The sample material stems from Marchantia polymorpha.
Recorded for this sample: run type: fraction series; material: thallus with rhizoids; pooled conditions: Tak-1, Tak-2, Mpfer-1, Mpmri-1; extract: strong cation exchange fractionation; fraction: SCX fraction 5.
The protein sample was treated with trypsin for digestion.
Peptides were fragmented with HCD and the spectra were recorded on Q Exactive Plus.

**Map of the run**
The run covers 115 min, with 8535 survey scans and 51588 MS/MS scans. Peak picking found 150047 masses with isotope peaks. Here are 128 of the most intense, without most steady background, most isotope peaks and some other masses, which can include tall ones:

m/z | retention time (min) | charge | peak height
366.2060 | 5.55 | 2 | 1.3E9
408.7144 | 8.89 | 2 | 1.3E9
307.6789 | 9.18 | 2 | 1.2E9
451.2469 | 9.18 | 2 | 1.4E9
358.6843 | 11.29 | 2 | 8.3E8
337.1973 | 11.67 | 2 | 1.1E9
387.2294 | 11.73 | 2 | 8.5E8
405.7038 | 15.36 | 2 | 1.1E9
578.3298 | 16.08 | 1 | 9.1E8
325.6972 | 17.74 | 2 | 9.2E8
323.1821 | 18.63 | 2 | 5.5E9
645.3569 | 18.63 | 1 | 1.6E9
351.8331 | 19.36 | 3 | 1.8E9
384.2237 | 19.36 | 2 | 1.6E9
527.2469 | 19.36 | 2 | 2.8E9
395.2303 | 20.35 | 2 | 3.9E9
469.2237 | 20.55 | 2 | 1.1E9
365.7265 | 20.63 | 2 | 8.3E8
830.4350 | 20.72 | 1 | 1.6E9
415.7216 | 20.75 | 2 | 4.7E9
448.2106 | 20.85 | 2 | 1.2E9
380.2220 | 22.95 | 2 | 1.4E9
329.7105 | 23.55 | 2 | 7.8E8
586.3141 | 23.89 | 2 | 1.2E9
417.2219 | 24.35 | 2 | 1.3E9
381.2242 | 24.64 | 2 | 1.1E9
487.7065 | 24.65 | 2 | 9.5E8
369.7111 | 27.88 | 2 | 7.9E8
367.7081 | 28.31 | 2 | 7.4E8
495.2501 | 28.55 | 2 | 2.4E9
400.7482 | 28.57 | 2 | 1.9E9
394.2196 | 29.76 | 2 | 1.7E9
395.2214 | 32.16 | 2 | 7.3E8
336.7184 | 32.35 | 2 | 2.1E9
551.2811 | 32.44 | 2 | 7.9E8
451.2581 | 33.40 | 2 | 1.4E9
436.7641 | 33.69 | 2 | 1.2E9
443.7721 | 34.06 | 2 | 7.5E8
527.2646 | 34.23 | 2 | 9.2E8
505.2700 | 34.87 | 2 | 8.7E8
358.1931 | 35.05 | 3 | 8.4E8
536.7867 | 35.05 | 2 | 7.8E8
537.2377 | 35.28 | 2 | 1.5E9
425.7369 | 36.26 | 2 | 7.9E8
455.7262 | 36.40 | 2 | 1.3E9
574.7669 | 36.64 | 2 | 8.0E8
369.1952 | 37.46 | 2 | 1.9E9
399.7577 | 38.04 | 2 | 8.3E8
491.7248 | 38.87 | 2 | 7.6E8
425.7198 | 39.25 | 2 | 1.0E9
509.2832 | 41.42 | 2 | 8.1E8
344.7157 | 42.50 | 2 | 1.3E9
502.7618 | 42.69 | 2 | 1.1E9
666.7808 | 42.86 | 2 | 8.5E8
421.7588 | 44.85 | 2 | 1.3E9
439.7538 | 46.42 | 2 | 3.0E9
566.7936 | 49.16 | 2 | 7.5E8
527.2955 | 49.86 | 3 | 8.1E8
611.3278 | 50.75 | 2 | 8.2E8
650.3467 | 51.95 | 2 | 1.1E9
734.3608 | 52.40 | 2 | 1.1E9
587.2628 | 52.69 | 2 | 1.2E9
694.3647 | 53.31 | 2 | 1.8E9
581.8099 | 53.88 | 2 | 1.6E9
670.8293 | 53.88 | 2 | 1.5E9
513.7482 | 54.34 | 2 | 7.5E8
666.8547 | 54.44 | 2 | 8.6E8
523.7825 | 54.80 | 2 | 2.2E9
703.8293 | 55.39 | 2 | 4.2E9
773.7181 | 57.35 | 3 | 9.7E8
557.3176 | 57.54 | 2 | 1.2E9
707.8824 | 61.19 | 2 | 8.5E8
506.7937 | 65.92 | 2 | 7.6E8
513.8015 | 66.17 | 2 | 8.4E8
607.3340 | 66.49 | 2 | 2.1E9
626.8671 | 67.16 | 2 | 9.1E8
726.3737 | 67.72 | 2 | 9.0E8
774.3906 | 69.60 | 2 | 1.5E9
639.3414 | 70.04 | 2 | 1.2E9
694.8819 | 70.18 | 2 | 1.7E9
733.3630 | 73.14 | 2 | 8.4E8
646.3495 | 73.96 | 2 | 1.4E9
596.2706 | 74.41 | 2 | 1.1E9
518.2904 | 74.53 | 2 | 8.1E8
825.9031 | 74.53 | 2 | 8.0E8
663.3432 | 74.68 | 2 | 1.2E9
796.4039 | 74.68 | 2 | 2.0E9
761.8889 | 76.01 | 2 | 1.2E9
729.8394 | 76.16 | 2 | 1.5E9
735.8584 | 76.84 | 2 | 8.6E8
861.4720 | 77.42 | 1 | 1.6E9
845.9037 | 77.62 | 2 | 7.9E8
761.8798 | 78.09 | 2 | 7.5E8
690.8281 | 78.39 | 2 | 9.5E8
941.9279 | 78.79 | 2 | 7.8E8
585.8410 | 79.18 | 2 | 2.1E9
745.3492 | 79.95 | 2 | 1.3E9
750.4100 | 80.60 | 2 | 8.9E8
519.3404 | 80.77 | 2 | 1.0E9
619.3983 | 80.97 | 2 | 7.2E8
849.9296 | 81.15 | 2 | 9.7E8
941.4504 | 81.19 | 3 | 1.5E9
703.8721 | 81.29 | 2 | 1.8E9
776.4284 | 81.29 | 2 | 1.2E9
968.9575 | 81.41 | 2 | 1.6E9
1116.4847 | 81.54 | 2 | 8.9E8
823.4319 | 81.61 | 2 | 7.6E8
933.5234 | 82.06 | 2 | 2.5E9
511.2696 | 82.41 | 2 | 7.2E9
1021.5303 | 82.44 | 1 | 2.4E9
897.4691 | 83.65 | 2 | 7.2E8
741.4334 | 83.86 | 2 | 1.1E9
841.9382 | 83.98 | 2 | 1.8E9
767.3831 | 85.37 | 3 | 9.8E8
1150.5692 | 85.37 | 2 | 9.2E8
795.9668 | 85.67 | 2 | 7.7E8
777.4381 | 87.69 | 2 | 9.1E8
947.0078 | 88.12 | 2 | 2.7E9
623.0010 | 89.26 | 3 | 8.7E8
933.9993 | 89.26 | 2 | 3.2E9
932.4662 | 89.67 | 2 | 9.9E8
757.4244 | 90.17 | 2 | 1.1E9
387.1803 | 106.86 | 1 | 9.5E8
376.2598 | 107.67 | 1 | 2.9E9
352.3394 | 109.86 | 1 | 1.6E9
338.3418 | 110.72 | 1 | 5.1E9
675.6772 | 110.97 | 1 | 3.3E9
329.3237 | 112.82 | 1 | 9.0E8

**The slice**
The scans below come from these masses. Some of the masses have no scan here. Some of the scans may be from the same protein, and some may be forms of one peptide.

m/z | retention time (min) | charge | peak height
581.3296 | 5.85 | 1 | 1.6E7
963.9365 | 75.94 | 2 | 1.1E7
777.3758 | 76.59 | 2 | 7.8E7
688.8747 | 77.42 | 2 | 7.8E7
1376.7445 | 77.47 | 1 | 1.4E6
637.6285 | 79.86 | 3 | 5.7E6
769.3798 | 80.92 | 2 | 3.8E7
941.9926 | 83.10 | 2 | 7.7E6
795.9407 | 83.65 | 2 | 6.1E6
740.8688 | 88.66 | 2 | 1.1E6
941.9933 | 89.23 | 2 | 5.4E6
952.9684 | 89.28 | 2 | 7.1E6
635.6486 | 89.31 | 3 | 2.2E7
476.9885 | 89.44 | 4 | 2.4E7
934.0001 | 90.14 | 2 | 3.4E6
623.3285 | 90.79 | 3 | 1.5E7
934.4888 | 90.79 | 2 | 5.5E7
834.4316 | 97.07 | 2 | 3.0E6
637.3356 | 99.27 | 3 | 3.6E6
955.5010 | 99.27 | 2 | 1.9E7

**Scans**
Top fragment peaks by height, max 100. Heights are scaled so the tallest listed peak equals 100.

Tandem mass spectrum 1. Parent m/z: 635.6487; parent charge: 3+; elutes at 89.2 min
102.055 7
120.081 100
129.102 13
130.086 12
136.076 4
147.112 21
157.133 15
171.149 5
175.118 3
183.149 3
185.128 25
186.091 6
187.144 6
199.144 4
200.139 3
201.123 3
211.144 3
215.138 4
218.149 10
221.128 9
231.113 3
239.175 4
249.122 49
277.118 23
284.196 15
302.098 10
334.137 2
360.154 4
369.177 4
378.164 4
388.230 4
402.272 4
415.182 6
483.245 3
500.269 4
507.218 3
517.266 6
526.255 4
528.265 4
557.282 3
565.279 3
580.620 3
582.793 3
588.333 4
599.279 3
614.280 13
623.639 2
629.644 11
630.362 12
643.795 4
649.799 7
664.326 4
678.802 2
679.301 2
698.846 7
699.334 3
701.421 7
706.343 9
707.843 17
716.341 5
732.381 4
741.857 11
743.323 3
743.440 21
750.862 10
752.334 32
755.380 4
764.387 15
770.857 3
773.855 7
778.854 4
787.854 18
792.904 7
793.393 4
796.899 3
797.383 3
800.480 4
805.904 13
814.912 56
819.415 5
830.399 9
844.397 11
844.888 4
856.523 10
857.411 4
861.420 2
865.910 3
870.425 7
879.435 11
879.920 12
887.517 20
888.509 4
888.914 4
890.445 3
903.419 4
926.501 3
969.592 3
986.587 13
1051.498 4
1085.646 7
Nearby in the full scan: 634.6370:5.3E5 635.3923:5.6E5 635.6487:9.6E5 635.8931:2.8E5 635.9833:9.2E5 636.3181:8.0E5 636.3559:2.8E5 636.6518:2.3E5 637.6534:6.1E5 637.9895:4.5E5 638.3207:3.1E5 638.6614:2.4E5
Assignment: FETLSYLPALSQDALAK plus a calcium ion in place of two protons (+37.947 Da), site not determined (0.90)
Protein: Ribulose bisphosphate carboxylase small subunit domain-containing protein (Mp_4g06040, A0AAF6B6U5)
Interpreted peaks: 102.055 -> imm. E, 120.081 -> imm. F, 129.102 -> y1-18, 130.086 -> y1-17, 136.076 -> imm. Y, 147.112 -> y1, 157.133 -> internal-AL-28, 183.149 -> internal-LP-28, 185.128 -> internal-AL, 187.144 -> internal-TL-28, 200.139 -> y2-18, 201.123 -> y2-17, 211.144 -> internal-LP, 215.138 -> internal-TL, 218.149 -> y2, 249.122 -> a2, 277.118 -> b2, 360.154 -> b3-18, 378.164 -> b3, 402.272 -> y4, 526.255 -> y10^2, 582.793 -> y11^2, 629.644 -> parent-18^3, 664.326 -> y12^2, 698.846 -> y13-18^2, 699.334 -> y13-17^2, 707.843 -> y13^2, 752.334 -> y7-18, 755.380 -> y14-18^2, 764.387 -> y14^2, 805.904 -> y15-18^2, 814.912 -> y15^2, 870.425 -> y16-18^2, 879.435 -> y16^2, 1051.498 -> y10

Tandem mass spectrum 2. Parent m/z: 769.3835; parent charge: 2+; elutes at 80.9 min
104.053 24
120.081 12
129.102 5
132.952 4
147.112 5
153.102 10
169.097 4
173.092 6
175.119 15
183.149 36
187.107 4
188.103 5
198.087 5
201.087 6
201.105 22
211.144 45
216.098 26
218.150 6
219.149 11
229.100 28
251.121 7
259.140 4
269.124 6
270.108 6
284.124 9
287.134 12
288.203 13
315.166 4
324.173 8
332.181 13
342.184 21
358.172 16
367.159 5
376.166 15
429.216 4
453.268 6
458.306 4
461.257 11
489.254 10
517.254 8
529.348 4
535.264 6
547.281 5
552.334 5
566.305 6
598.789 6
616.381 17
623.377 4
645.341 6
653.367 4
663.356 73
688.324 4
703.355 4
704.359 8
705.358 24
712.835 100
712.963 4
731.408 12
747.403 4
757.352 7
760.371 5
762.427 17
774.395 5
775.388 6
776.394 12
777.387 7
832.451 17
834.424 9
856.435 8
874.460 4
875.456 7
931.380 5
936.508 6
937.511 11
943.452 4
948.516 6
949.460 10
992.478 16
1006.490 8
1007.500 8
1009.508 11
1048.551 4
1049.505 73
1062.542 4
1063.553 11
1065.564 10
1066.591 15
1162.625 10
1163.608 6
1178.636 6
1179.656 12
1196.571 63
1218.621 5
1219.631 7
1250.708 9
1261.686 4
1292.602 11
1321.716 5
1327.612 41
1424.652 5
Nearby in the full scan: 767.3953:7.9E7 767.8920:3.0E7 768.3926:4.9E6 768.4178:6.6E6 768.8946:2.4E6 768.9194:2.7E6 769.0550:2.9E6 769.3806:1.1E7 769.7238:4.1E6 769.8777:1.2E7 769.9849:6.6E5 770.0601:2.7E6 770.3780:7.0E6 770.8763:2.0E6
Assignment: LPMFGC(cam)TDSAAVLR (0.90)
Protein: a variant or close relative of Ribulose bisphosphate carboxylase small subunit domain-containing protein (Mp_4g06040, A0AAF6B6U5)
Interpreted peaks: 104.053 -> imm. M, 120.081 -> imm. F, 175.119 -> y1, 183.149 -> a2, 201.105 -> internal-PM-28, 211.144 -> b2, 229.100 -> internal-PM, 288.203 -> y2, 324.173 -> b3-18, 342.184 -> b3, 376.166 -> internal-PMF, 458.306 -> y4, 461.257 -> a4, 489.254 -> b4, 529.348 -> y5, 598.789 -> y11^2, 616.381 -> y6, 712.835 -> y13^2, 731.408 -> y7, 760.371 -> parent-18^2, 832.451 -> y8, 992.478 -> y9, 1049.505 -> y10, 1196.571 -> y11, 1327.612 -> y12, 1424.652 -> y13

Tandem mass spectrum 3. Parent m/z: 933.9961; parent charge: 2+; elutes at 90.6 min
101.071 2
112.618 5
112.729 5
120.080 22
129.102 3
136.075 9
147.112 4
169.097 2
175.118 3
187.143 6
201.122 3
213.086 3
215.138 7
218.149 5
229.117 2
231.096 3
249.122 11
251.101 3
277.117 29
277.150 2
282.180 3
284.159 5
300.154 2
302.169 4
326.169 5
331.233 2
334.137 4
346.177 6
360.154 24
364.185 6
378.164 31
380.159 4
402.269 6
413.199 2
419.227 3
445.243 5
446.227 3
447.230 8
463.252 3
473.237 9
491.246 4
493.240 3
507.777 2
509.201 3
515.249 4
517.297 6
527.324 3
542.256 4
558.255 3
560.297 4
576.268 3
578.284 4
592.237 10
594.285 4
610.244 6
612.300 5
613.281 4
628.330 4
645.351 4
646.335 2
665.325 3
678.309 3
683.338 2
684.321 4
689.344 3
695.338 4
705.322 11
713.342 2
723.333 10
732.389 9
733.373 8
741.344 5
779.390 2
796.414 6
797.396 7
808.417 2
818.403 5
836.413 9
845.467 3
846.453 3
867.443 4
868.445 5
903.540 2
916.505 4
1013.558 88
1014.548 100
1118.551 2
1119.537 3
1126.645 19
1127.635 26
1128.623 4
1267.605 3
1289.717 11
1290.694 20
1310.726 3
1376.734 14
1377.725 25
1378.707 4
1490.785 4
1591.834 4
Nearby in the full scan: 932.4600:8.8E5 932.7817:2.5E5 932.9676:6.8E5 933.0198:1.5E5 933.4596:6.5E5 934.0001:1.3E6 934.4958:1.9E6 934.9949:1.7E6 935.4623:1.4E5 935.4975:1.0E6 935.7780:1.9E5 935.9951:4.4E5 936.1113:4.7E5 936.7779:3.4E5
Compared with scan 1, this peptide measures about 37.95 Da lighter. The peaks in common include that scan's b2, b3, y1, y2 and y4. Shifted by that mass: that scan's y10 to 1013.558.
Assignment: FETLSYLPALSQDALAK (0.99)
Protein: Ribulose bisphosphate carboxylase small subunit domain-containing protein (Mp_4g06040, A0AAF6B6U5)
Interpreted peaks: 101.071 -> imm. Q, 120.080 -> imm. F, 129.102 -> y1-18, 136.075 -> imm. Y, 147.112 -> y1, 169.097 -> internal-PA, 187.143 -> internal-TL-28, 201.122 -> y2-17, 213.086 -> internal-ET-18, 215.138 -> internal-TL, 218.149 -> y2, 231.096 -> internal-ET, 249.122 -> a2, 251.101 -> internal-SY, 277.117 -> b2, 282.180 -> internal-LPA, 284.159 -> internal-TLS-18, 300.154 -> internal-DAL, 302.169 -> internal-TLS, 331.233 -> y3, 346.177 -> internal-LSY-18, 360.154 -> b3-18, 364.185 -> internal-LSY, 378.164 -> b3, 402.269 -> y4, 445.243 -> internal-YLPA, 463.252 -> a4, 473.237 -> b4-18, 491.246 -> b4, 517.297 -> y5, 578.284 -> b5, 612.300 -> internal-PALSQD, 628.330 -> y6-17, 645.351 -> y6, 723.333 -> b6-18, 732.389 -> y7, 741.344 -> b6, 836.413 -> b7-18, 845.467 -> y8, 916.505 -> y9, 1013.558 -> y10, 1126.645 -> y11, 1289.717 -> y12, 1376.734 -> y13

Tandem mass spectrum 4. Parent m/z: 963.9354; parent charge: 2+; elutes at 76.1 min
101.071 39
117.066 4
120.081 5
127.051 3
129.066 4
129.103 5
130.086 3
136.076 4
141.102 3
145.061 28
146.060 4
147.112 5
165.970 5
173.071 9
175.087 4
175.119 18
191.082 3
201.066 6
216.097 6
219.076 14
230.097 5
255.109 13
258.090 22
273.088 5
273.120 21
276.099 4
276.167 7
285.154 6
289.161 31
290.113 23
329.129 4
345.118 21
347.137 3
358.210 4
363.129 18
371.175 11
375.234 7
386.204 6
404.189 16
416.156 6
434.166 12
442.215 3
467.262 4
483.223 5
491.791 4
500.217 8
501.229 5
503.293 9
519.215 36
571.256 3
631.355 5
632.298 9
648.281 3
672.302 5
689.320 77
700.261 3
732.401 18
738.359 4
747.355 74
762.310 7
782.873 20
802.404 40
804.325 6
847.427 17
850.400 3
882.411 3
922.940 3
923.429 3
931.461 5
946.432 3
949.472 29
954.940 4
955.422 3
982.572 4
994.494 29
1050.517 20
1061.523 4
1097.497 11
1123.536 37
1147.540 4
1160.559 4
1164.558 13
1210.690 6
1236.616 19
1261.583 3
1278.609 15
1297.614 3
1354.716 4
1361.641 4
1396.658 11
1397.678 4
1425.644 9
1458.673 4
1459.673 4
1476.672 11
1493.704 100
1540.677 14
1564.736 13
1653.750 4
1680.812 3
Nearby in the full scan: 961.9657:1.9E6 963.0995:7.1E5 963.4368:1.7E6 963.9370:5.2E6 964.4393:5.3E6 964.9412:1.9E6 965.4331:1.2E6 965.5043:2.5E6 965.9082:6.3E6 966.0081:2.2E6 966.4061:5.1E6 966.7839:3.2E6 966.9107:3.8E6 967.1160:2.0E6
Assignment: SGW(diox)APC(cam)IEFDTQGAVTR (0.90)
Protein: Ribulose bisphosphate carboxylase small subunit domain-containing protein (Mp_4g06040, A0AAF6B6U5)
Interpreted peaks: 101.071 -> imm. Q, 117.066 -> a2, 120.081 -> imm. F, 127.051 -> b2-18, 129.066 -> internal-GA, 145.061 -> b2, 175.119 -> y1, 230.097 -> internal-PC(cam)-28, 258.090 -> internal-PC(cam), 276.099 -> internal-GW(diox), 276.167 -> y2, 290.113 -> internal-W(diox)A, 329.129 -> internal-APC(cam), 345.118 -> b3-18, 347.137 -> internal-GW(diox)A, 358.210 -> y3-17, 363.129 -> b3, 371.175 -> internal-PC(cam)I, 375.234 -> y3, 416.156 -> b4-18, 434.166 -> b4, 442.215 -> internal-APC(cam)I, 500.217 -> internal-PC(cam)IE, 503.293 -> y5, 631.355 -> y6, 732.401 -> y7, 747.355 -> y13^2, 762.310 -> internal-PC(cam)IEFD, 782.873 -> y14^2, 847.427 -> y8, 955.422 -> parent-17^2, 994.494 -> y9, 1123.536 -> y10, 1236.616 -> y11, 1396.658 -> y12, 1476.672 -> y13-17, 1493.704 -> y13, 1564.736 -> y14

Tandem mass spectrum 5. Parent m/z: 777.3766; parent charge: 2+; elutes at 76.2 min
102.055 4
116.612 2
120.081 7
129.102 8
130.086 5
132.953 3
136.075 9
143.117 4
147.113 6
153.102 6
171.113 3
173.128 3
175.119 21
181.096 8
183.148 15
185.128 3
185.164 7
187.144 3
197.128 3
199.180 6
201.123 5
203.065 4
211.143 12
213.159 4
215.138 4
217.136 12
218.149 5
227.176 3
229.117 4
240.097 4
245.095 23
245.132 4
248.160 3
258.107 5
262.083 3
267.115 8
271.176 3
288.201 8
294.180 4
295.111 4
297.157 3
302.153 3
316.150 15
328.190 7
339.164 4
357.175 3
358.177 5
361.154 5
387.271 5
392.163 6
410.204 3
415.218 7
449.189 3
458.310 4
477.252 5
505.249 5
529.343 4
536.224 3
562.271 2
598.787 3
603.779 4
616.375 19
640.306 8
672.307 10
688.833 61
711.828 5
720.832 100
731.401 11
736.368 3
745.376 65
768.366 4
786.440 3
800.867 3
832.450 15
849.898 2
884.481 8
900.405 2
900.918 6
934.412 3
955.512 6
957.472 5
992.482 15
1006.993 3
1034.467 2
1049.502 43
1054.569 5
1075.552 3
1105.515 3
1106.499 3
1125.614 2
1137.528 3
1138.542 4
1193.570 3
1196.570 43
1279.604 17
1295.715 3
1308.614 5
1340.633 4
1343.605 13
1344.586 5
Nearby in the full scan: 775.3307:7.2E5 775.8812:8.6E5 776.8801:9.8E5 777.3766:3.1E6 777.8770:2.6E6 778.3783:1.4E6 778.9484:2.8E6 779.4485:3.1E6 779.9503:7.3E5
Against scan 2, the neutral mass is about 15.99 Da heavier. Shared peaks include that scan's y5, y6, y7, y8, y9, y10, y11 and y11^2. Moved by the same mass, divided by the ion's charge: scan 2's b3 to 358.177, b4 to 505.249, y12 to 1343.605, y13^2 to 720.832.
Assignment: LPM(ox)FGC(cam)TDSAAVLR (0.99)
Protein: a variant or close relative of Ribulose bisphosphate carboxylase small subunit domain-containing protein (Mp_4g06040, A0AAF6B6U5)
Interpreted peaks: 120.081 -> imm. F, 143.117 -> internal-AV-28, 171.113 -> internal-AV, 175.119 -> y1, 183.148 -> a2, 185.164 -> internal-VL-28, 203.065 -> internal-DS, 211.143 -> b2, 213.159 -> internal-VL, 245.095 -> internal-PM(ox), 262.083 -> internal-C(cam)T, 267.115 -> internal-M(ox)F-28, 271.176 -> y2-17, 288.201 -> y2, 294.180 -> b3-64, 295.111 -> internal-M(ox)F, 358.177 -> b3, 387.271 -> y3, 392.163 -> internal-PM(ox)F, 458.310 -> y4, 477.252 -> a4, 505.249 -> b4, 529.343 -> y5, 562.271 -> b5, 598.787 -> y11^2, 616.375 -> y6, 640.306 -> y12-64^2, 672.307 -> y12^2, 688.833 -> y13-64^2, 711.828 -> y13-18^2, 720.832 -> y13^2, 731.401 -> y7, 745.376 -> parent-64^2, 768.366 -> parent-18^2, 832.450 -> y8, 992.482 -> y9, 1049.502 -> y10, 1196.570 -> y11, 1279.604 -> y12-64, 1343.605 -> y12

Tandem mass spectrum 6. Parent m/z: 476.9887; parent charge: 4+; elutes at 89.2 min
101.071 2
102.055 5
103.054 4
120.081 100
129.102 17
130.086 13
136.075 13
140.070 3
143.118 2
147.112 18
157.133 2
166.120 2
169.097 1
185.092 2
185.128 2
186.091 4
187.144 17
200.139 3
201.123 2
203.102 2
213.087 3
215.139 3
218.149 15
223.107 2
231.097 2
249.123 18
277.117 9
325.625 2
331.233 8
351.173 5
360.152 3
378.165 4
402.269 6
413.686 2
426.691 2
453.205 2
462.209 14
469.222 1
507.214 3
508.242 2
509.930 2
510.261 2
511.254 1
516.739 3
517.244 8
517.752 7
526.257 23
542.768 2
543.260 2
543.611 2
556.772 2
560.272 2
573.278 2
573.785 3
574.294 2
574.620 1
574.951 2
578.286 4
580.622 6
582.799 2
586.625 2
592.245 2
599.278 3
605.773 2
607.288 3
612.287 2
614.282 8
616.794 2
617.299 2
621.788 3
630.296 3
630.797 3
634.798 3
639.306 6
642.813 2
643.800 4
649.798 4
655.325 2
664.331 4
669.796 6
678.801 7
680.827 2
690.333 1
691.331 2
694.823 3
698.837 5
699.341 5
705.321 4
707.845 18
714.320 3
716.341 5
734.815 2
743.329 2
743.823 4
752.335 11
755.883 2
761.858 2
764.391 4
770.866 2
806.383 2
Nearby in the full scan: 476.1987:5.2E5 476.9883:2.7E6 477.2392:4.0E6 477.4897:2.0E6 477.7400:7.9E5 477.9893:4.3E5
Same neutral mass as scan 1, at another charge and at about the same time. Recurring here: scan 1's y1, y2, y4, y10^2, y11^2, y12^2, y13^2 and y14^2.
Assignment: FETLSYLPALSQDALAK and a calcium ion in place of two protons (+37.947 Da), position not fixed by the fragments (0.90)
Protein: Ribulose bisphosphate carboxylase small subunit domain-containing protein (Mp_4g06040, A0AAF6B6U5)
Interpreted peaks: 101.071 -> imm. Q, 102.055 -> imm. E, 120.081 -> imm. F, 129.102 -> y1-18, 130.086 -> y1-17, 136.075 -> imm. Y, 147.112 -> y1, 157.133 -> internal-AL-28, 166.120 -> y3^2, 169.097 -> internal-PA, 185.128 -> internal-AL, 187.144 -> internal-TL-28, 200.139 -> y2-18, 201.123 -> y2-17, 203.102 -> internal-ET-28, 213.087 -> internal-ET-18, 215.139 -> internal-TL, 218.149 -> y2, 231.097 -> internal-ET, 249.123 -> a2, 277.117 -> b2, 331.233 -> y3, 360.152 -> b3-18, 378.165 -> b3, 402.269 -> y4, 469.222 -> y9-17^2, 526.257 -> y10^2, 560.272 -> b5-18, 578.286 -> b5, 582.799 -> y11^2, 655.325 -> y12-18^2, 664.331 -> y12^2, 698.837 -> y13-18^2, 699.341 -> y13-18^2 iso1, 707.845 -> y13^2, 764.391 -> y14^2

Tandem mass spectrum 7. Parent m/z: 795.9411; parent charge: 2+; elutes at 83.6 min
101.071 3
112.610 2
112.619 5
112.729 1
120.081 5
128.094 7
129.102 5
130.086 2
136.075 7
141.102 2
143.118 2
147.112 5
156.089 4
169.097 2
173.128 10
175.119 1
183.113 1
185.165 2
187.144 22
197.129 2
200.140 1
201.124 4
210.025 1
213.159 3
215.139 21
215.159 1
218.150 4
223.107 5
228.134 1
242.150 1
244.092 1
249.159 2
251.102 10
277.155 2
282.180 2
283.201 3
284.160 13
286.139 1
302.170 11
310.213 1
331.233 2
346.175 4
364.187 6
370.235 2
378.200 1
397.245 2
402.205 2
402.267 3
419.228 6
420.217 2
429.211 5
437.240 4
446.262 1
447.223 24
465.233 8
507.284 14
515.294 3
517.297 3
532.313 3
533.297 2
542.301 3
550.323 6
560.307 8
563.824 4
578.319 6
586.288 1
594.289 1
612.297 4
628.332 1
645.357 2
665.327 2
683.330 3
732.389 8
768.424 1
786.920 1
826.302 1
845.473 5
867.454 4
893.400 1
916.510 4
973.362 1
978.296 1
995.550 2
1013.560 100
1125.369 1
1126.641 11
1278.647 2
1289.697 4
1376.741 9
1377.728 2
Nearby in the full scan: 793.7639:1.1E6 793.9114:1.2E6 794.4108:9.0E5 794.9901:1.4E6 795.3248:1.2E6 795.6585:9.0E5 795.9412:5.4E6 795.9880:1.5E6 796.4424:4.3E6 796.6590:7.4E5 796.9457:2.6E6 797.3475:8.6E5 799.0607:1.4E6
Compared with scan 3, this peptide measures about 276.11 Da lighter. Recurring here: that scan's y6, y7, y8, y9, y10, y11, y12 and y13. Moved by the same mass: scan 3's b4 to 215.139 (b2 here), b5 to 302.170 (b3 here), b6 to 465.233 (b4 here).
Assignment: TLSYLPALSQDALAK (0.99)
Protein: Ribulose bisphosphate carboxylase small subunit domain-containing protein (Mp_4g06040, A0AAF6B6U5)
Interpreted peaks: 101.071 -> imm. Q, 129.102 -> y1-18, 130.086 -> y1-17, 136.075 -> imm. Y, 141.102 -> internal-PA-28, 147.112 -> y1, 169.097 -> internal-PA, 187.144 -> a2, 197.129 -> b2-18, 200.140 -> y2-18, 201.124 -> y2-17, 215.139 -> b2, 218.150 -> y2, 223.107 -> internal-SY-28, 244.092 -> internal-QD, 249.159 -> internal-YL-28, 251.102 -> internal-SY, 277.155 -> internal-YL, 282.180 -> internal-LPA, 284.160 -> b3-18, 302.170 -> b3, 331.233 -> y3, 346.175 -> internal-LSY-18, 364.187 -> internal-LSY, 402.267 -> y4, 437.240 -> a4, 447.223 -> b4-18, 465.233 -> b4, 507.284 -> y10^2, 517.297 -> y5, 550.323 -> a5, 560.307 -> b5-18, 563.824 -> y11^2, 578.319 -> b5, 612.297 -> internal-PALSQD, 628.332 -> y6-17, 645.357 -> y6, 732.389 -> y7, 845.473 -> y8, 916.510 -> y9, 995.550 -> y10-18, 1013.560 -> y10, 1126.641 -> y11, 1289.697 -> y12, 1376.741 -> y13

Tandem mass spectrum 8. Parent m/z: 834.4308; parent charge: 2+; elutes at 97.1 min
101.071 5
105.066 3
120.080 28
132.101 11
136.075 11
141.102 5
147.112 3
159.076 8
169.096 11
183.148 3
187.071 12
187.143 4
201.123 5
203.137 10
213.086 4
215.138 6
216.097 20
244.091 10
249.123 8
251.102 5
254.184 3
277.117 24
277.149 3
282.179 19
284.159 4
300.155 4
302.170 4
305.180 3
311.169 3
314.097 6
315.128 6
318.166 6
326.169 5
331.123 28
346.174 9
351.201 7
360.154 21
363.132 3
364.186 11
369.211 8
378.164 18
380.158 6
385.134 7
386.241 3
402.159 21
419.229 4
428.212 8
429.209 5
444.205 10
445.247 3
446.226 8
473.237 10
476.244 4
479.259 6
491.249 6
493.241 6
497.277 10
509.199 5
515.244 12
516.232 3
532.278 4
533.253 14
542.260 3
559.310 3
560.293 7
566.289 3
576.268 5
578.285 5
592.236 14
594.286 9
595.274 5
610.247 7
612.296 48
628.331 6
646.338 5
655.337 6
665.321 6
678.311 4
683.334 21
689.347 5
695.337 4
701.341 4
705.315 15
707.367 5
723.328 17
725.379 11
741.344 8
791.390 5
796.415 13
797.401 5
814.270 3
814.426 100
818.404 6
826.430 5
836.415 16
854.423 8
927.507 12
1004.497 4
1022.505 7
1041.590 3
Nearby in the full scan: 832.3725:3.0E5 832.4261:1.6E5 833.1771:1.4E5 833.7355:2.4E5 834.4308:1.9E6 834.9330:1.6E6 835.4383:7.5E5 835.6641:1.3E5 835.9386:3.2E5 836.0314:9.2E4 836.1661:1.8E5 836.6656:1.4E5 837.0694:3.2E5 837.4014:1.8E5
Compared with scan 3, this peptide measures about 199.13 Da lighter. Shared peaks include scan 3's b2, b3, b4, b5 and b6. Moved by the same mass: scan 3's y3 to 132.101 (y1 here), y4 to 203.137 (y2 here), y5 to 318.166 (y3 here), y6 to 446.226 (y4 here), y7 to 533.253 (y5 here).
Assignment: FETLSYLPALSQDAL (0.99)
Protein: Ribulose bisphosphate carboxylase small subunit domain-containing protein (Mp_4g06040, A0AAF6B6U5)
Interpreted peaks: 101.071 -> imm. Q, 120.080 -> imm. F, 132.101 -> y1, 136.075 -> imm. Y, 141.102 -> internal-PA-28, 159.076 -> internal-DA-28, 169.096 -> internal-PA, 187.071 -> internal-DA, 187.143 -> internal-TL-28, 201.123 -> internal-LS, 203.137 -> y2, 215.138 -> internal-TL, 216.097 -> internal-SQ, 244.091 -> internal-QD, 249.123 -> a2, 251.102 -> internal-SY, 277.117 -> b2, 282.179 -> internal-LPA, 284.159 -> internal-TLS-18, 300.155 -> y3-18, 302.170 -> internal-TLS, 315.128 -> internal-QDA, 318.166 -> y3, 331.123 -> internal-SQD, 346.174 -> internal-LSY-18, 360.154 -> b3-18, 364.186 -> internal-LSY, 369.211 -> internal-PALS, 378.164 -> b3, 402.159 -> internal-SQDA, 428.212 -> y4-18, 444.205 -> internal-LSQD, 446.226 -> y4, 473.237 -> b4-18, 491.249 -> b4, 515.244 -> y5-18, 516.232 -> y5-17, 533.253 -> y5, 578.285 -> b5, 612.296 -> internal-PALSQD, 628.331 -> y6-18, 646.338 -> y6, 723.328 -> b6-18, 741.344 -> b6, 796.415 -> y8-18, 797.401 -> y8-17, 814.426 -> y8, 826.430 -> a7, 836.415 -> b7-18, 854.423 -> b7, 927.507 -> y9, 1004.497 -> b9-18, 1022.505 -> b9

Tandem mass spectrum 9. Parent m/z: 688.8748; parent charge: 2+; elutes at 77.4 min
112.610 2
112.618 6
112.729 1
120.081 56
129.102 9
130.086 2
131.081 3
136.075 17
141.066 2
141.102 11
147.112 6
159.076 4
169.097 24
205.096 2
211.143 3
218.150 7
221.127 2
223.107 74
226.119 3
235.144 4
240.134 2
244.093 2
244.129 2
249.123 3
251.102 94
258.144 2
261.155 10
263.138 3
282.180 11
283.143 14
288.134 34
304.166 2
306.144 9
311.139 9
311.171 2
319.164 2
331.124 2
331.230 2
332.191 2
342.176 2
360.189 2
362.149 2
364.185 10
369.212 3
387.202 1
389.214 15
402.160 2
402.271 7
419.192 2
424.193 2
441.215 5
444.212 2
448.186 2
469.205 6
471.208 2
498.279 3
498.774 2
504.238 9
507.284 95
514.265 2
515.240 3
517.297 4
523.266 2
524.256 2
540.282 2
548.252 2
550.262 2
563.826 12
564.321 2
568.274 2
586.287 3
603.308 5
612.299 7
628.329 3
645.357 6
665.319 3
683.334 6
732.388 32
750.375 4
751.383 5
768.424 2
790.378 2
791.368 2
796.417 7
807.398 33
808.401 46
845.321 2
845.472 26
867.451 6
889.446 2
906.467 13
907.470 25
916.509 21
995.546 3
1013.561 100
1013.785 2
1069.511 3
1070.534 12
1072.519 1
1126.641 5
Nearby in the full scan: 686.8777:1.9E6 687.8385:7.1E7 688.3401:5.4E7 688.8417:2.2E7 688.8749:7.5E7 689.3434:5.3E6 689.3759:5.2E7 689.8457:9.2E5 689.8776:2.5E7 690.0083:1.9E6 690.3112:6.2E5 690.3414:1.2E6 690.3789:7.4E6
Compared with scan 7, this peptide measures about 214.13 Da lighter. Shared peaks include scan 7's y4, y5, y8, y9, y10, y10^2, y11 and y11^2. Moved by the same mass: scan 7's b4 to 251.102 (b2 here), b5 to 364.185 (b3 here).
Assignment: SYLPALSQDALAK (0.99)
Protein: Ribulose bisphosphate carboxylase small subunit domain-containing protein (Mp_4g06040, A0AAF6B6U5)
Interpreted peaks: 129.102 -> y1-18, 130.086 -> y1-17, 136.075 -> imm. Y, 141.102 -> internal-PA-28, 147.112 -> y1, 169.097 -> internal-PA, 211.143 -> internal-LP, 218.150 -> y2, 223.107 -> a2, 244.093 -> internal-QD, 251.102 -> b2, 282.180 -> internal-LPA, 331.124 -> internal-SQD, 331.230 -> y3, 364.185 -> b3, 369.212 -> internal-PALS, 402.160 -> internal-SQDA, 402.271 -> y4, 498.279 -> y10-18^2, 498.774 -> y10-17^2, 507.284 -> y10^2, 514.265 -> b5-18, 517.297 -> y5, 563.826 -> y11^2, 612.299 -> internal-PALSQD, 628.329 -> y6-17, 645.357 -> b6, 732.388 -> b7, 845.472 -> y8, 916.509 -> y9, 995.546 -> y10-18, 1013.561 -> y10, 1126.641 -> y11

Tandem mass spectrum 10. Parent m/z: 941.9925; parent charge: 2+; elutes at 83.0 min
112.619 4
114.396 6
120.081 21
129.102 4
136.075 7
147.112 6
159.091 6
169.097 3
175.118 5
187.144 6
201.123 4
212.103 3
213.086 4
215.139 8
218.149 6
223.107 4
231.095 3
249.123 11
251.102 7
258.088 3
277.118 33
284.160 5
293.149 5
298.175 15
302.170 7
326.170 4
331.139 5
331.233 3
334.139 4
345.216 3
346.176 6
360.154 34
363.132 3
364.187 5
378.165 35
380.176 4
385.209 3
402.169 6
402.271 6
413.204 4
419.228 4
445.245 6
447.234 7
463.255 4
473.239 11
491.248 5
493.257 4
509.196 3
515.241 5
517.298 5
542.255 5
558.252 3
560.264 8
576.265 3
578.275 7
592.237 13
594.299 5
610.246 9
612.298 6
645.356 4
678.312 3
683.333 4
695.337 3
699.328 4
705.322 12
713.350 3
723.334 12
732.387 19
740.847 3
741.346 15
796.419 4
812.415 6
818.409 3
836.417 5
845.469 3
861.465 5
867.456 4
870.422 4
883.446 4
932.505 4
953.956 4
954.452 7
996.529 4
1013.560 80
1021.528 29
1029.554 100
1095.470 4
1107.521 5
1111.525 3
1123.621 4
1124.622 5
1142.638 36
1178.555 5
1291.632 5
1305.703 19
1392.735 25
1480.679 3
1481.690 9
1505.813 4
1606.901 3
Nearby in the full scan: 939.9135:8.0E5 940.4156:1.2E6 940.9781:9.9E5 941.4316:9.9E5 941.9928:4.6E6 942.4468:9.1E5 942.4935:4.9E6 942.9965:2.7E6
Assignment: FETLSYLPALSQDSLAK (0.99)
Protein: a variant or close relative of Ribulose bisphosphate carboxylase small subunit domain-containing protein (Mp_4g06040, A0AAF6B6U5)
Interpreted peaks: 120.081 -> imm. F, 129.102 -> y1-18, 136.075 -> imm. Y, 147.112 -> y1, 169.097 -> internal-PA, 187.144 -> internal-TL-28, 201.123 -> y2-17, 213.086 -> internal-ET-18, 215.139 -> internal-TL, 218.149 -> y2, 223.107 -> internal-SY-28, 231.095 -> internal-ET, 249.123 -> a2, 251.102 -> internal-SY, 277.118 -> b2, 284.160 -> internal-TLS-18, 302.170 -> internal-TLS, 331.233 -> y3, 346.176 -> internal-LSY-18, 360.154 -> b3-18, 364.187 -> internal-LSY, 378.165 -> b3, 445.245 -> internal-YLPA, 463.255 -> a4, 473.239 -> b4-18, 491.248 -> b4, 560.264 -> b5-18, 578.275 -> b5, 612.298 -> internal-PALSQD, 713.350 -> a6, 723.334 -> b6-18, 741.346 -> b6, 836.417 -> b7-18, 861.465 -> y8, 932.505 -> y9, 1029.554 -> y10, 1124.622 -> y11-18, 1142.638 -> y11, 1305.703 -> y12, 1392.735 -> y13, 1505.813 -> y14

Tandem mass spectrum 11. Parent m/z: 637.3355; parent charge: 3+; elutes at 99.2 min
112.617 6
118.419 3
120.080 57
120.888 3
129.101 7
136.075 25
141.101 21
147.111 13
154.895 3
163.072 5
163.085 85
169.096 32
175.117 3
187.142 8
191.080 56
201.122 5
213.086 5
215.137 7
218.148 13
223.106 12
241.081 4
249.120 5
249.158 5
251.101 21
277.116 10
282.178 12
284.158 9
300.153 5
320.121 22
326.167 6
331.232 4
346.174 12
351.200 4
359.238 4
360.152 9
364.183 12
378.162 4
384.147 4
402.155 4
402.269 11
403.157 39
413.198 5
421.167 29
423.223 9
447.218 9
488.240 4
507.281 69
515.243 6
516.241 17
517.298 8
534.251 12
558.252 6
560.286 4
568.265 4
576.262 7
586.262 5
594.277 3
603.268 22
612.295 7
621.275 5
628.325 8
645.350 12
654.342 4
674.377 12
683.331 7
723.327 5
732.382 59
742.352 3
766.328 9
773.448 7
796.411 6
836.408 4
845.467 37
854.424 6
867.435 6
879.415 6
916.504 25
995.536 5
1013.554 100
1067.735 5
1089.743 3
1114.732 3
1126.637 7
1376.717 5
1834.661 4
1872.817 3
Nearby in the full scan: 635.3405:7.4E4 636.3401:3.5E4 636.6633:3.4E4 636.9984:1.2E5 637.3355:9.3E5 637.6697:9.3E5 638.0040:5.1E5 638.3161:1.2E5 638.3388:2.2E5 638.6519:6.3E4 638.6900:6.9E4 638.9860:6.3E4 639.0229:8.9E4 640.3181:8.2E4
Compared with scan 3, this peptide measures about 43.01 Da heavier. The peaks in common include scan 3's y4, y5, y6, y7, y8, y9, y10 and y11. Shifted by that mass: scan 3's b2 to 320.121, b3 to 421.167, b4 to 534.251.
Assignment: (carb)-FETLSYLPALSQDALAK (0.90)
Protein: Ribulose bisphosphate carboxylase small subunit domain-containing protein (Mp_4g06040, A0AAF6B6U5)
Interpreted peaks: 120.080 -> imm. F, 129.101 -> y1-18, 136.075 -> imm. Y, 141.101 -> internal-PA-28, 147.111 -> y1, 163.085 -> a1, 169.096 -> internal-PA, 187.142 -> internal-TL-28, 191.080 -> b1, 201.122 -> y2-17, 215.137 -> internal-TL, 218.148 -> y2, 223.106 -> internal-SY-28, 251.101 -> internal-SY, 282.178 -> internal-LPA, 300.153 -> internal-DAL, 320.121 -> b2, 331.232 -> y3, 346.174 -> internal-LSY-18, 364.183 -> internal-LSY, 402.269 -> y4, 403.157 -> b3-18, 421.167 -> b3, 507.281 -> y10^2, 516.241 -> b4-18, 517.298 -> y5, 534.251 -> b4, 603.268 -> b5-18, 612.295 -> internal-PALSQD, 628.325 -> y6-17, 645.350 -> y6, 732.382 -> y7, 766.328 -> b6-18, 845.467 -> y8, 879.415 -> b7-18, 916.504 -> y9, 995.536 -> y10-18, 1013.554 -> y10, 1126.637 -> y11

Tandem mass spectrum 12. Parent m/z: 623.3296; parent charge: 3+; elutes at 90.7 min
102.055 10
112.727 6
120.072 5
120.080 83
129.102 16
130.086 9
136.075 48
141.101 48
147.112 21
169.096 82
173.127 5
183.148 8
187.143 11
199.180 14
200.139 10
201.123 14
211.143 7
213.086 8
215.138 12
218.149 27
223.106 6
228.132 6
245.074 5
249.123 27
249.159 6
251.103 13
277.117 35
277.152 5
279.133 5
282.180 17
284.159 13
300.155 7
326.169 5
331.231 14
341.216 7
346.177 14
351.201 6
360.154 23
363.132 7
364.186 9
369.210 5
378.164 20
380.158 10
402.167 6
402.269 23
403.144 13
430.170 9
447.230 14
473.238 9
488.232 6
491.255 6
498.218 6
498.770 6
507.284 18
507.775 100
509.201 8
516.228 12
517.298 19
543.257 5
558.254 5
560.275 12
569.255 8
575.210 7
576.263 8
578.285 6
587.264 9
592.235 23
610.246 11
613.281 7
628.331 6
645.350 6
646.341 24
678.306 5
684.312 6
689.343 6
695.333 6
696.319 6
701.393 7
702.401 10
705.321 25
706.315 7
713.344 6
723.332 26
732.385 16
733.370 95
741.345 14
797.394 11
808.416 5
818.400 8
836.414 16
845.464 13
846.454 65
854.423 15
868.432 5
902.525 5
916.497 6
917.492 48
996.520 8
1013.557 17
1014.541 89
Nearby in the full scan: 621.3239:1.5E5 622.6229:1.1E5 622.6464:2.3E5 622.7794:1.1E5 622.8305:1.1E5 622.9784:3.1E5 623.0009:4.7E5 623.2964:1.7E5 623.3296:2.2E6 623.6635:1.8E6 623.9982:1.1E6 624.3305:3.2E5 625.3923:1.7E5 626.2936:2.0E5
Relative to scan 3, this peptide measures about 0.99 Da heavier. Recurring here: that scan's b4, b5, b6, y1, y2, y3, y4 and y5. Moved by the same mass: scan 3's y6 to 646.341, y7 to 733.370, y8 to 846.454, y9 to 917.492, y10 to 1014.541.
Assignment: FETLSYLPALSQ(deam)DALAK (0.98)
Protein: Ribulose bisphosphate carboxylase small subunit domain-containing protein (Mp_4g06040, A0AAF6B6U5)
Interpreted peaks: 102.055 -> imm. E, 120.080 -> imm. F, 129.102 -> y1-18, 130.086 -> y1-17, 136.075 -> imm. Y, 141.101 -> internal-PA-28, 147.112 -> y1, 169.096 -> internal-PA, 183.148 -> internal-LP-28, 187.143 -> internal-TL-28, 200.139 -> y2-18, 201.123 -> y2-17, 211.143 -> internal-LP, 215.138 -> internal-TL, 218.149 -> y2, 223.106 -> internal-SY-28, 245.074 -> internal-Q(deam)D, 249.123 -> a2, 249.159 -> internal-YL-28, 251.103 -> internal-SY, 277.117 -> b2, 277.152 -> internal-YL, 282.180 -> internal-LPA, 300.155 -> internal-DAL, 331.231 -> y3, 346.177 -> internal-LSY-18, 360.154 -> b3-18, 364.186 -> internal-LSY, 369.210 -> internal-PALS, 378.164 -> b3, 402.269 -> y4, 403.144 -> internal-SQ(deam)DA, 473.238 -> b4-18, 491.255 -> b4, 498.770 -> y10-18^2, 507.775 -> y10^2, 517.298 -> y5, 560.275 -> b5-18, 578.285 -> b5, 613.281 -> internal-PALSQ(deam)D, 628.331 -> y6-18, 646.341 -> y6, 713.344 -> a6, 723.332 -> b6-18, 733.370 -> y7, 741.345 -> b6, 836.414 -> b7-18, 846.454 -> y8, 854.423 -> b7, 917.492 -> y9, 996.520 -> y10-18, 1014.541 -> y10

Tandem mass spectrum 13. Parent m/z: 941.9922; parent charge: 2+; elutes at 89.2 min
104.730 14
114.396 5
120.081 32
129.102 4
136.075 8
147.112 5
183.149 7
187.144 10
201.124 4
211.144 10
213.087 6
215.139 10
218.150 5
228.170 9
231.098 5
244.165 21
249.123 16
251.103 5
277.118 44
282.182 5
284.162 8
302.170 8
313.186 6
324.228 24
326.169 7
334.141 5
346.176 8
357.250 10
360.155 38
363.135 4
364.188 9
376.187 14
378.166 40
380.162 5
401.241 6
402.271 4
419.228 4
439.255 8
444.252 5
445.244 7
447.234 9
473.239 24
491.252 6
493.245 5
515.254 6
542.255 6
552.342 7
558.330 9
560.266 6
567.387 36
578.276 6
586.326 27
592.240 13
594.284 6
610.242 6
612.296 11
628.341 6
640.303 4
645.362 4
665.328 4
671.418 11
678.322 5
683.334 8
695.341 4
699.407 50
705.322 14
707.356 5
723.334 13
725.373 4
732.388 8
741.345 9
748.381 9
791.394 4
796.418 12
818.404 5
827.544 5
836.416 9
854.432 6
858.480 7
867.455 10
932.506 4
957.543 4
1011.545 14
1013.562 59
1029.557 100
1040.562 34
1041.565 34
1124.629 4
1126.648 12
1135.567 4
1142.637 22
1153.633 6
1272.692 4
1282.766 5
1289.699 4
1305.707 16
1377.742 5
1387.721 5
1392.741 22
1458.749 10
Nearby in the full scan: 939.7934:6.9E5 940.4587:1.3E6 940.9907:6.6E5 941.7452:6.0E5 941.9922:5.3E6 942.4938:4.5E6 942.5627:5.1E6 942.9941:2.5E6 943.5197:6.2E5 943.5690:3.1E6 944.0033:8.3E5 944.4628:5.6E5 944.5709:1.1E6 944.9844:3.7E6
The same precursor as scan 10, but 6 min later. The peaks in common include scan 10's b6, y1, y2, y9, y10, y11, y12 and y13.
Assignment: FETLSYLPALSQDSLAK (0.99)
Protein: a variant or close relative of Ribulose bisphosphate carboxylase small subunit domain-containing protein (Mp_4g06040, A0AAF6B6U5)
Interpreted peaks: 120.081 -> imm. F, 129.102 -> y1-18, 136.075 -> imm. Y, 147.112 -> y1, 201.124 -> y2-17, 218.150 -> y2, 249.123 -> a2, 277.118 -> b2, 282.182 -> internal-LPA, 284.162 -> internal-TLS-18, 302.170 -> internal-TLS, 346.176 -> internal-LSY-18, 360.155 -> b3-18, 364.188 -> internal-LSY, 378.166 -> b3, 401.241 -> y4-17, 445.244 -> internal-YLPA, 473.239 -> b4-18, 491.252 -> b4, 560.266 -> b5-18, 578.276 -> b5, 612.296 -> internal-PALSQD, 723.334 -> b6-18, 741.345 -> b6, 748.381 -> y7, 836.416 -> b7-18, 854.432 -> b7, 932.506 -> y9, 1011.545 -> y10-18, 1029.557 -> y10, 1124.629 -> y11-18, 1142.637 -> y11, 1305.707 -> y12, 1392.741 -> y13
Looks chimeric with: VAAAIADSDIVAAAVLSGNR (2+, m/z 942.51): 313.186 -> b4, 858.480 -> y9, 957.543 -> y10, 1272.692 -> y13, 1387.721 -> y14, 1458.749 -> y15

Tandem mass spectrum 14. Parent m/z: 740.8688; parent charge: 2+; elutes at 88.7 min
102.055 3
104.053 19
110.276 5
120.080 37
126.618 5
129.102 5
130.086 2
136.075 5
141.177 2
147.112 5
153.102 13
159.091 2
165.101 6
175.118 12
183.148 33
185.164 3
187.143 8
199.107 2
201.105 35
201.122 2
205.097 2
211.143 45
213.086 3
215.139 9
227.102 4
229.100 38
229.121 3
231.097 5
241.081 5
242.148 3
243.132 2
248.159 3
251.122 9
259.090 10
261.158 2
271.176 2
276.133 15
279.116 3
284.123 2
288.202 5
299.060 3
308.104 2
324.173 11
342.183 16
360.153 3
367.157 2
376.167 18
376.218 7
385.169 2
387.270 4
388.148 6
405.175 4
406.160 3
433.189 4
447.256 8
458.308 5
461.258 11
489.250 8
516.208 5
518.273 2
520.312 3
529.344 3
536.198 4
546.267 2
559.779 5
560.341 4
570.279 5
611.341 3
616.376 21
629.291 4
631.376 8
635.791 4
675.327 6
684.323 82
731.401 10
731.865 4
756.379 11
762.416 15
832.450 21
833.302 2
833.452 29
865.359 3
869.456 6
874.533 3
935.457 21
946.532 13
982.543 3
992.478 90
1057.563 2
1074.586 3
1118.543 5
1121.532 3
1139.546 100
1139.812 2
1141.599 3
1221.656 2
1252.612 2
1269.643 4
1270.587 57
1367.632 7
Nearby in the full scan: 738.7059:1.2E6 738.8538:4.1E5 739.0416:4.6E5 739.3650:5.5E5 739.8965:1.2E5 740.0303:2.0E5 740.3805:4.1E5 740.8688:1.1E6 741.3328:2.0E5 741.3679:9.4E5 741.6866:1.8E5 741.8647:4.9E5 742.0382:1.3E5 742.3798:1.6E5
Against scan 2, this peptide measures about 57.03 Da lighter. Recurring here: scan 2's b4, y1, y2, y4, y5, y6, y7 and y8. Shifted by that mass, divided by the ion's charge: scan 2's y9 to 935.457, y10 to 992.478, y11 to 1139.546, y11^2 to 570.279, y12 to 1270.587.
Assignment: LPMFGCTDSAAVLR (0.99)
Protein: a variant or close relative of Ribulose bisphosphate carboxylase small subunit domain-containing protein (Mp_4g06040, A0AAF6B6U5)
Interpreted peaks: 104.053 -> imm. M, 120.080 -> imm. F, 175.118 -> y1, 183.148 -> a2, 201.105 -> internal-PM-28, 205.097 -> internal-FG, 211.143 -> b2, 229.100 -> internal-PM, 242.148 -> internal-AAV, 251.122 -> internal-MF-28, 271.176 -> y2-17, 279.116 -> internal-MF, 288.202 -> y2, 308.104 -> internal-FGC, 324.173 -> b3-18, 342.183 -> b3, 376.167 -> internal-PMF, 387.270 -> y3, 433.189 -> internal-PMFG, 458.308 -> y4, 461.258 -> a4, 489.250 -> b4, 518.273 -> a5, 529.344 -> y5, 536.198 -> internal-PMFGC, 546.267 -> b5, 570.279 -> y11^2, 616.376 -> y6, 635.791 -> y12^2, 684.323 -> y13^2, 731.401 -> y7, 731.865 -> parent-18^2, 832.450 -> y8, 865.359 -> b8, 935.457 -> y9, 992.478 -> y10, 1121.532 -> y11-18, 1139.546 -> y11, 1270.587 -> y12, 1367.632 -> y13

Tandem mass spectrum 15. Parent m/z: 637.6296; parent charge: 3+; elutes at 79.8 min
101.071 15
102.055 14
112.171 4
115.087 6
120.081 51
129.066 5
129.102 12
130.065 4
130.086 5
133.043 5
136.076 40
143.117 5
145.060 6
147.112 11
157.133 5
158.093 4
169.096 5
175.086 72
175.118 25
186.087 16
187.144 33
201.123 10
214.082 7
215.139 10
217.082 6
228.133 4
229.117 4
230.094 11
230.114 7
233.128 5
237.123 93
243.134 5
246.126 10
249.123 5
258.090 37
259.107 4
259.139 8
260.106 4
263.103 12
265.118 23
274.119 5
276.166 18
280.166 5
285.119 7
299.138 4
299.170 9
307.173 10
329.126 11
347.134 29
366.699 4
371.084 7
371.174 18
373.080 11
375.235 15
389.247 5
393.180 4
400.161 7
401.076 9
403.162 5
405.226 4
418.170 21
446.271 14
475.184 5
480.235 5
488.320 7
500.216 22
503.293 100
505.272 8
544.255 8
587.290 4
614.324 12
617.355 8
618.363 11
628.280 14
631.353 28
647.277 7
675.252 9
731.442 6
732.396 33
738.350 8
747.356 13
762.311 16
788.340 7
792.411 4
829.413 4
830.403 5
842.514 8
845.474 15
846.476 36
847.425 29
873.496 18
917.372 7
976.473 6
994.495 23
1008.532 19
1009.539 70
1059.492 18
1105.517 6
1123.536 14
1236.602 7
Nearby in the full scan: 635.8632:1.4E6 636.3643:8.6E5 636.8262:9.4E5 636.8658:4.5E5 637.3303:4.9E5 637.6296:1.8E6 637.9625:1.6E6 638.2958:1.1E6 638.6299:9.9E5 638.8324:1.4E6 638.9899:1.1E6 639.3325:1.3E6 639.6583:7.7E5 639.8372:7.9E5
Against scan 4, the neutral mass is about 15.99 Da lighter. The peaks in common include that scan's y3, y5, y6, y7, y8, y9, y10 and y13^2. Shifted by that mass: that scan's b3 to 347.134, b4 to 418.170.
Assignment: SGW(ox)APC(cam)IEFDTQGAVTR (0.90)
Protein: Ribulose bisphosphate carboxylase small subunit domain-containing protein (Mp_4g06040, A0AAF6B6U5)
Interpreted peaks: 101.071 -> imm. Q, 102.055 -> imm. E, 120.081 -> imm. F, 133.043 -> imm. C(cam), 145.060 -> b2, 158.093 -> y1-17, 175.118 -> y1, 228.133 -> internal-GAV, 259.139 -> y2-17, 276.166 -> y2, 307.173 -> y6-18^2, 329.126 -> b3-18, 347.134 -> b3, 366.699 -> y7^2, 371.174 -> internal-PC(cam)I, 375.235 -> y3, 400.161 -> b4-18, 403.162 -> internal-C(cam)IE, 418.170 -> b4, 446.271 -> y4, 500.216 -> internal-PC(cam)IE, 503.293 -> y5, 614.324 -> y6-17, 631.353 -> y6, 675.252 -> b6, 732.396 -> y7, 738.350 -> y13-18^2, 747.356 -> y13^2, 762.311 -> internal-PC(cam)IEFD, 788.340 -> b7, 829.413 -> y8-18, 830.403 -> y8-17, 847.425 -> y8, 917.372 -> b8, 976.473 -> y9-18, 994.495 -> y9, 1105.517 -> y10-18, 1123.536 -> y10

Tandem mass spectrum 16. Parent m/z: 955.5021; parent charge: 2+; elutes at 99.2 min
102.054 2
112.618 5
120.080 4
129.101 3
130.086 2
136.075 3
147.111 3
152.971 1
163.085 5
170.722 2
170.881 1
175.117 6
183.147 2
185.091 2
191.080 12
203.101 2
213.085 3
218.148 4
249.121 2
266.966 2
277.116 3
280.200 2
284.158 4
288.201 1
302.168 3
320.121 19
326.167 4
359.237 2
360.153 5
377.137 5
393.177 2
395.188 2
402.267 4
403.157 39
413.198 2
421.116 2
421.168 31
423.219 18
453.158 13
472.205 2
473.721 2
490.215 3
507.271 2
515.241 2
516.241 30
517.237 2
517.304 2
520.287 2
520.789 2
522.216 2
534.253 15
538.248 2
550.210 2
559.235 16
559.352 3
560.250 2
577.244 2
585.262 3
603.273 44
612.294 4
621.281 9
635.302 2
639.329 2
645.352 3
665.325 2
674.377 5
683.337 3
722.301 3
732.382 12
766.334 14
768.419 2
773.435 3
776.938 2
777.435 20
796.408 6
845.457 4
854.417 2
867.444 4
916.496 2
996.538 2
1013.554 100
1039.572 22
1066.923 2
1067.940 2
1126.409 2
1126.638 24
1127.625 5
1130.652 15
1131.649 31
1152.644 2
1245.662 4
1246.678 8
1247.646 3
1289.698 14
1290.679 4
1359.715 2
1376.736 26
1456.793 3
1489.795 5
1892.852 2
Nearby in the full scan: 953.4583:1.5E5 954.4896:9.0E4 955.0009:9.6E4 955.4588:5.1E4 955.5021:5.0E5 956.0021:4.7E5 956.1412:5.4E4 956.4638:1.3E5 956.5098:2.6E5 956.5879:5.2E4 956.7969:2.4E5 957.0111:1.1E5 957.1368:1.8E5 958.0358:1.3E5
Same neutral mass as scan 11, in a different charge state and at about the same time. The peaks in common include that scan's y2, y4, y6, y7, y8, y9, y10 and y11.
Assignment: (carb)-FETLSYLPALSQDALAK (0.90)
Protein: Ribulose bisphosphate carboxylase small subunit domain-containing protein (Mp_4g06040, A0AAF6B6U5)
Interpreted peaks: 102.054 -> imm. E, 120.080 -> imm. F, 129.101 -> y1-18, 130.086 -> y1-17, 136.075 -> imm. Y, 147.111 -> y1, 163.085 -> a1, 191.080 -> b1, 218.148 -> y2, 284.158 -> internal-TLS-18, 302.168 -> internal-TLS, 320.121 -> b2, 393.177 -> a3, 402.267 -> y4, 403.157 -> b3-18, 421.168 -> b3, 516.241 -> b4-18, 534.253 -> b4, 603.273 -> b5-18, 612.294 -> internal-PALSQD, 621.281 -> b5, 645.352 -> y6, 732.382 -> y7, 766.334 -> b6-18, 845.457 -> y8, 916.496 -> y9, 1013.554 -> y10, 1126.638 -> y11, 1289.698 -> y12, 1359.715 -> y13-17, 1376.736 -> y13

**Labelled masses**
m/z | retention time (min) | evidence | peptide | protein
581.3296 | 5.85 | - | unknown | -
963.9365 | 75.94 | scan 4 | SGW(diox)APC(cam)IEFDTQGAVTR | Ribulose bisphosphate carboxylase small subunit domain-containing protein (A0AAF6B6U5)
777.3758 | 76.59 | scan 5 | LPM(ox)FGC(cam)TDSAAVLR | a variant or close relative of Ribulose bisphosphate carboxylase small subunit domain-containing protein (A0AAF6B6U5)
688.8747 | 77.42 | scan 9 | SYLPALSQDALAK | Ribulose bisphosphate carboxylase small subunit domain-containing protein (A0AAF6B6U5)
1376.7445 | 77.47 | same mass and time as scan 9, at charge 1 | SYLPALSQDALAK | Ribulose bisphosphate carboxylase small subunit domain-containing protein (A0AAF6B6U5)
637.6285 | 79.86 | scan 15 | SGW(ox)APC(cam)IEFDTQGAVTR | Ribulose bisphosphate carboxylase small subunit domain-containing protein (A0AAF6B6U5)
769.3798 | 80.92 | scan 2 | LPMFGC(cam)TDSAAVLR | a variant or close relative of Ribulose bisphosphate carboxylase small subunit domain-containing protein (A0AAF6B6U5)
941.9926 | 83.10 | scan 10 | FETLSYLPALSQDSLAK | a variant or close relative of Ribulose bisphosphate carboxylase small subunit domain-containing protein (A0AAF6B6U5)
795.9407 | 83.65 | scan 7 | TLSYLPALSQDALAK | Ribulose bisphosphate carboxylase small subunit domain-containing protein (A0AAF6B6U5)
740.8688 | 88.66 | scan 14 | LPMFGCTDSAAVLR | a variant or close relative of Ribulose bisphosphate carboxylase small subunit domain-containing protein (A0AAF6B6U5)
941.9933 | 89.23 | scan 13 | FETLSYLPALSQDSLAK | a variant or close relative of Ribulose bisphosphate carboxylase small subunit domain-containing protein (A0AAF6B6U5)
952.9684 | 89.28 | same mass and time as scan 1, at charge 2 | FETLSYLPALSQDALAK plus a calcium ion in place of two protons (+37.947 Da), site not determined | Ribulose bisphosphate carboxylase small subunit domain-containing protein (A0AAF6B6U5)
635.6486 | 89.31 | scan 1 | FETLSYLPALSQDALAK and a calcium ion in place of two protons (+37.947 Da), position not fixed by the fragments | Ribulose bisphosphate carboxylase small subunit domain-containing protein (A0AAF6B6U5)
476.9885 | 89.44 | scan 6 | FETLSYLPALSQDALAK with a calcium ion in place of two protons (+37.947 Da) (unlocalised) | Ribulose bisphosphate carboxylase small subunit domain-containing protein (A0AAF6B6U5)
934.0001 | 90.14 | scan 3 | FETLSYLPALSQDALAK | Ribulose bisphosphate carboxylase small subunit domain-containing protein (A0AAF6B6U5)
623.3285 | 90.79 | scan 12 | FETLSYLPALSQ(deam)DALAK | Ribulose bisphosphate carboxylase small subunit domain-containing protein (A0AAF6B6U5)
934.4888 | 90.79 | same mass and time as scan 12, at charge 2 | FETLSYLPALSQ(deam)DALAK | Ribulose bisphosphate carboxylase small subunit domain-containing protein (A0AAF6B6U5)
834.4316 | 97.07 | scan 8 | FETLSYLPALSQDAL | Ribulose bisphosphate carboxylase small subunit domain-containing protein (A0AAF6B6U5)
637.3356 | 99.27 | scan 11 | (carb)-FETLSYLPALSQDALAK | Ribulose bisphosphate carboxylase small subunit domain-containing protein (A0AAF6B6U5)
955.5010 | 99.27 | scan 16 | (carb)-FETLSYLPALSQDALAK | Ribulose bisphosphate carboxylase small subunit domain-containing protein (A0AAF6B6U5)

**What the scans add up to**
- Scans 1, 2, 3, 4, 5, 6, 7, 8, 9, 10, 11, 12, 13, 14, 15 and 16: 7 peptides of Ribulose bisphosphate carboxylase small subunit domain-containing protein (Mp_4g06040, A0AAF6B6U5) or of its close relatives.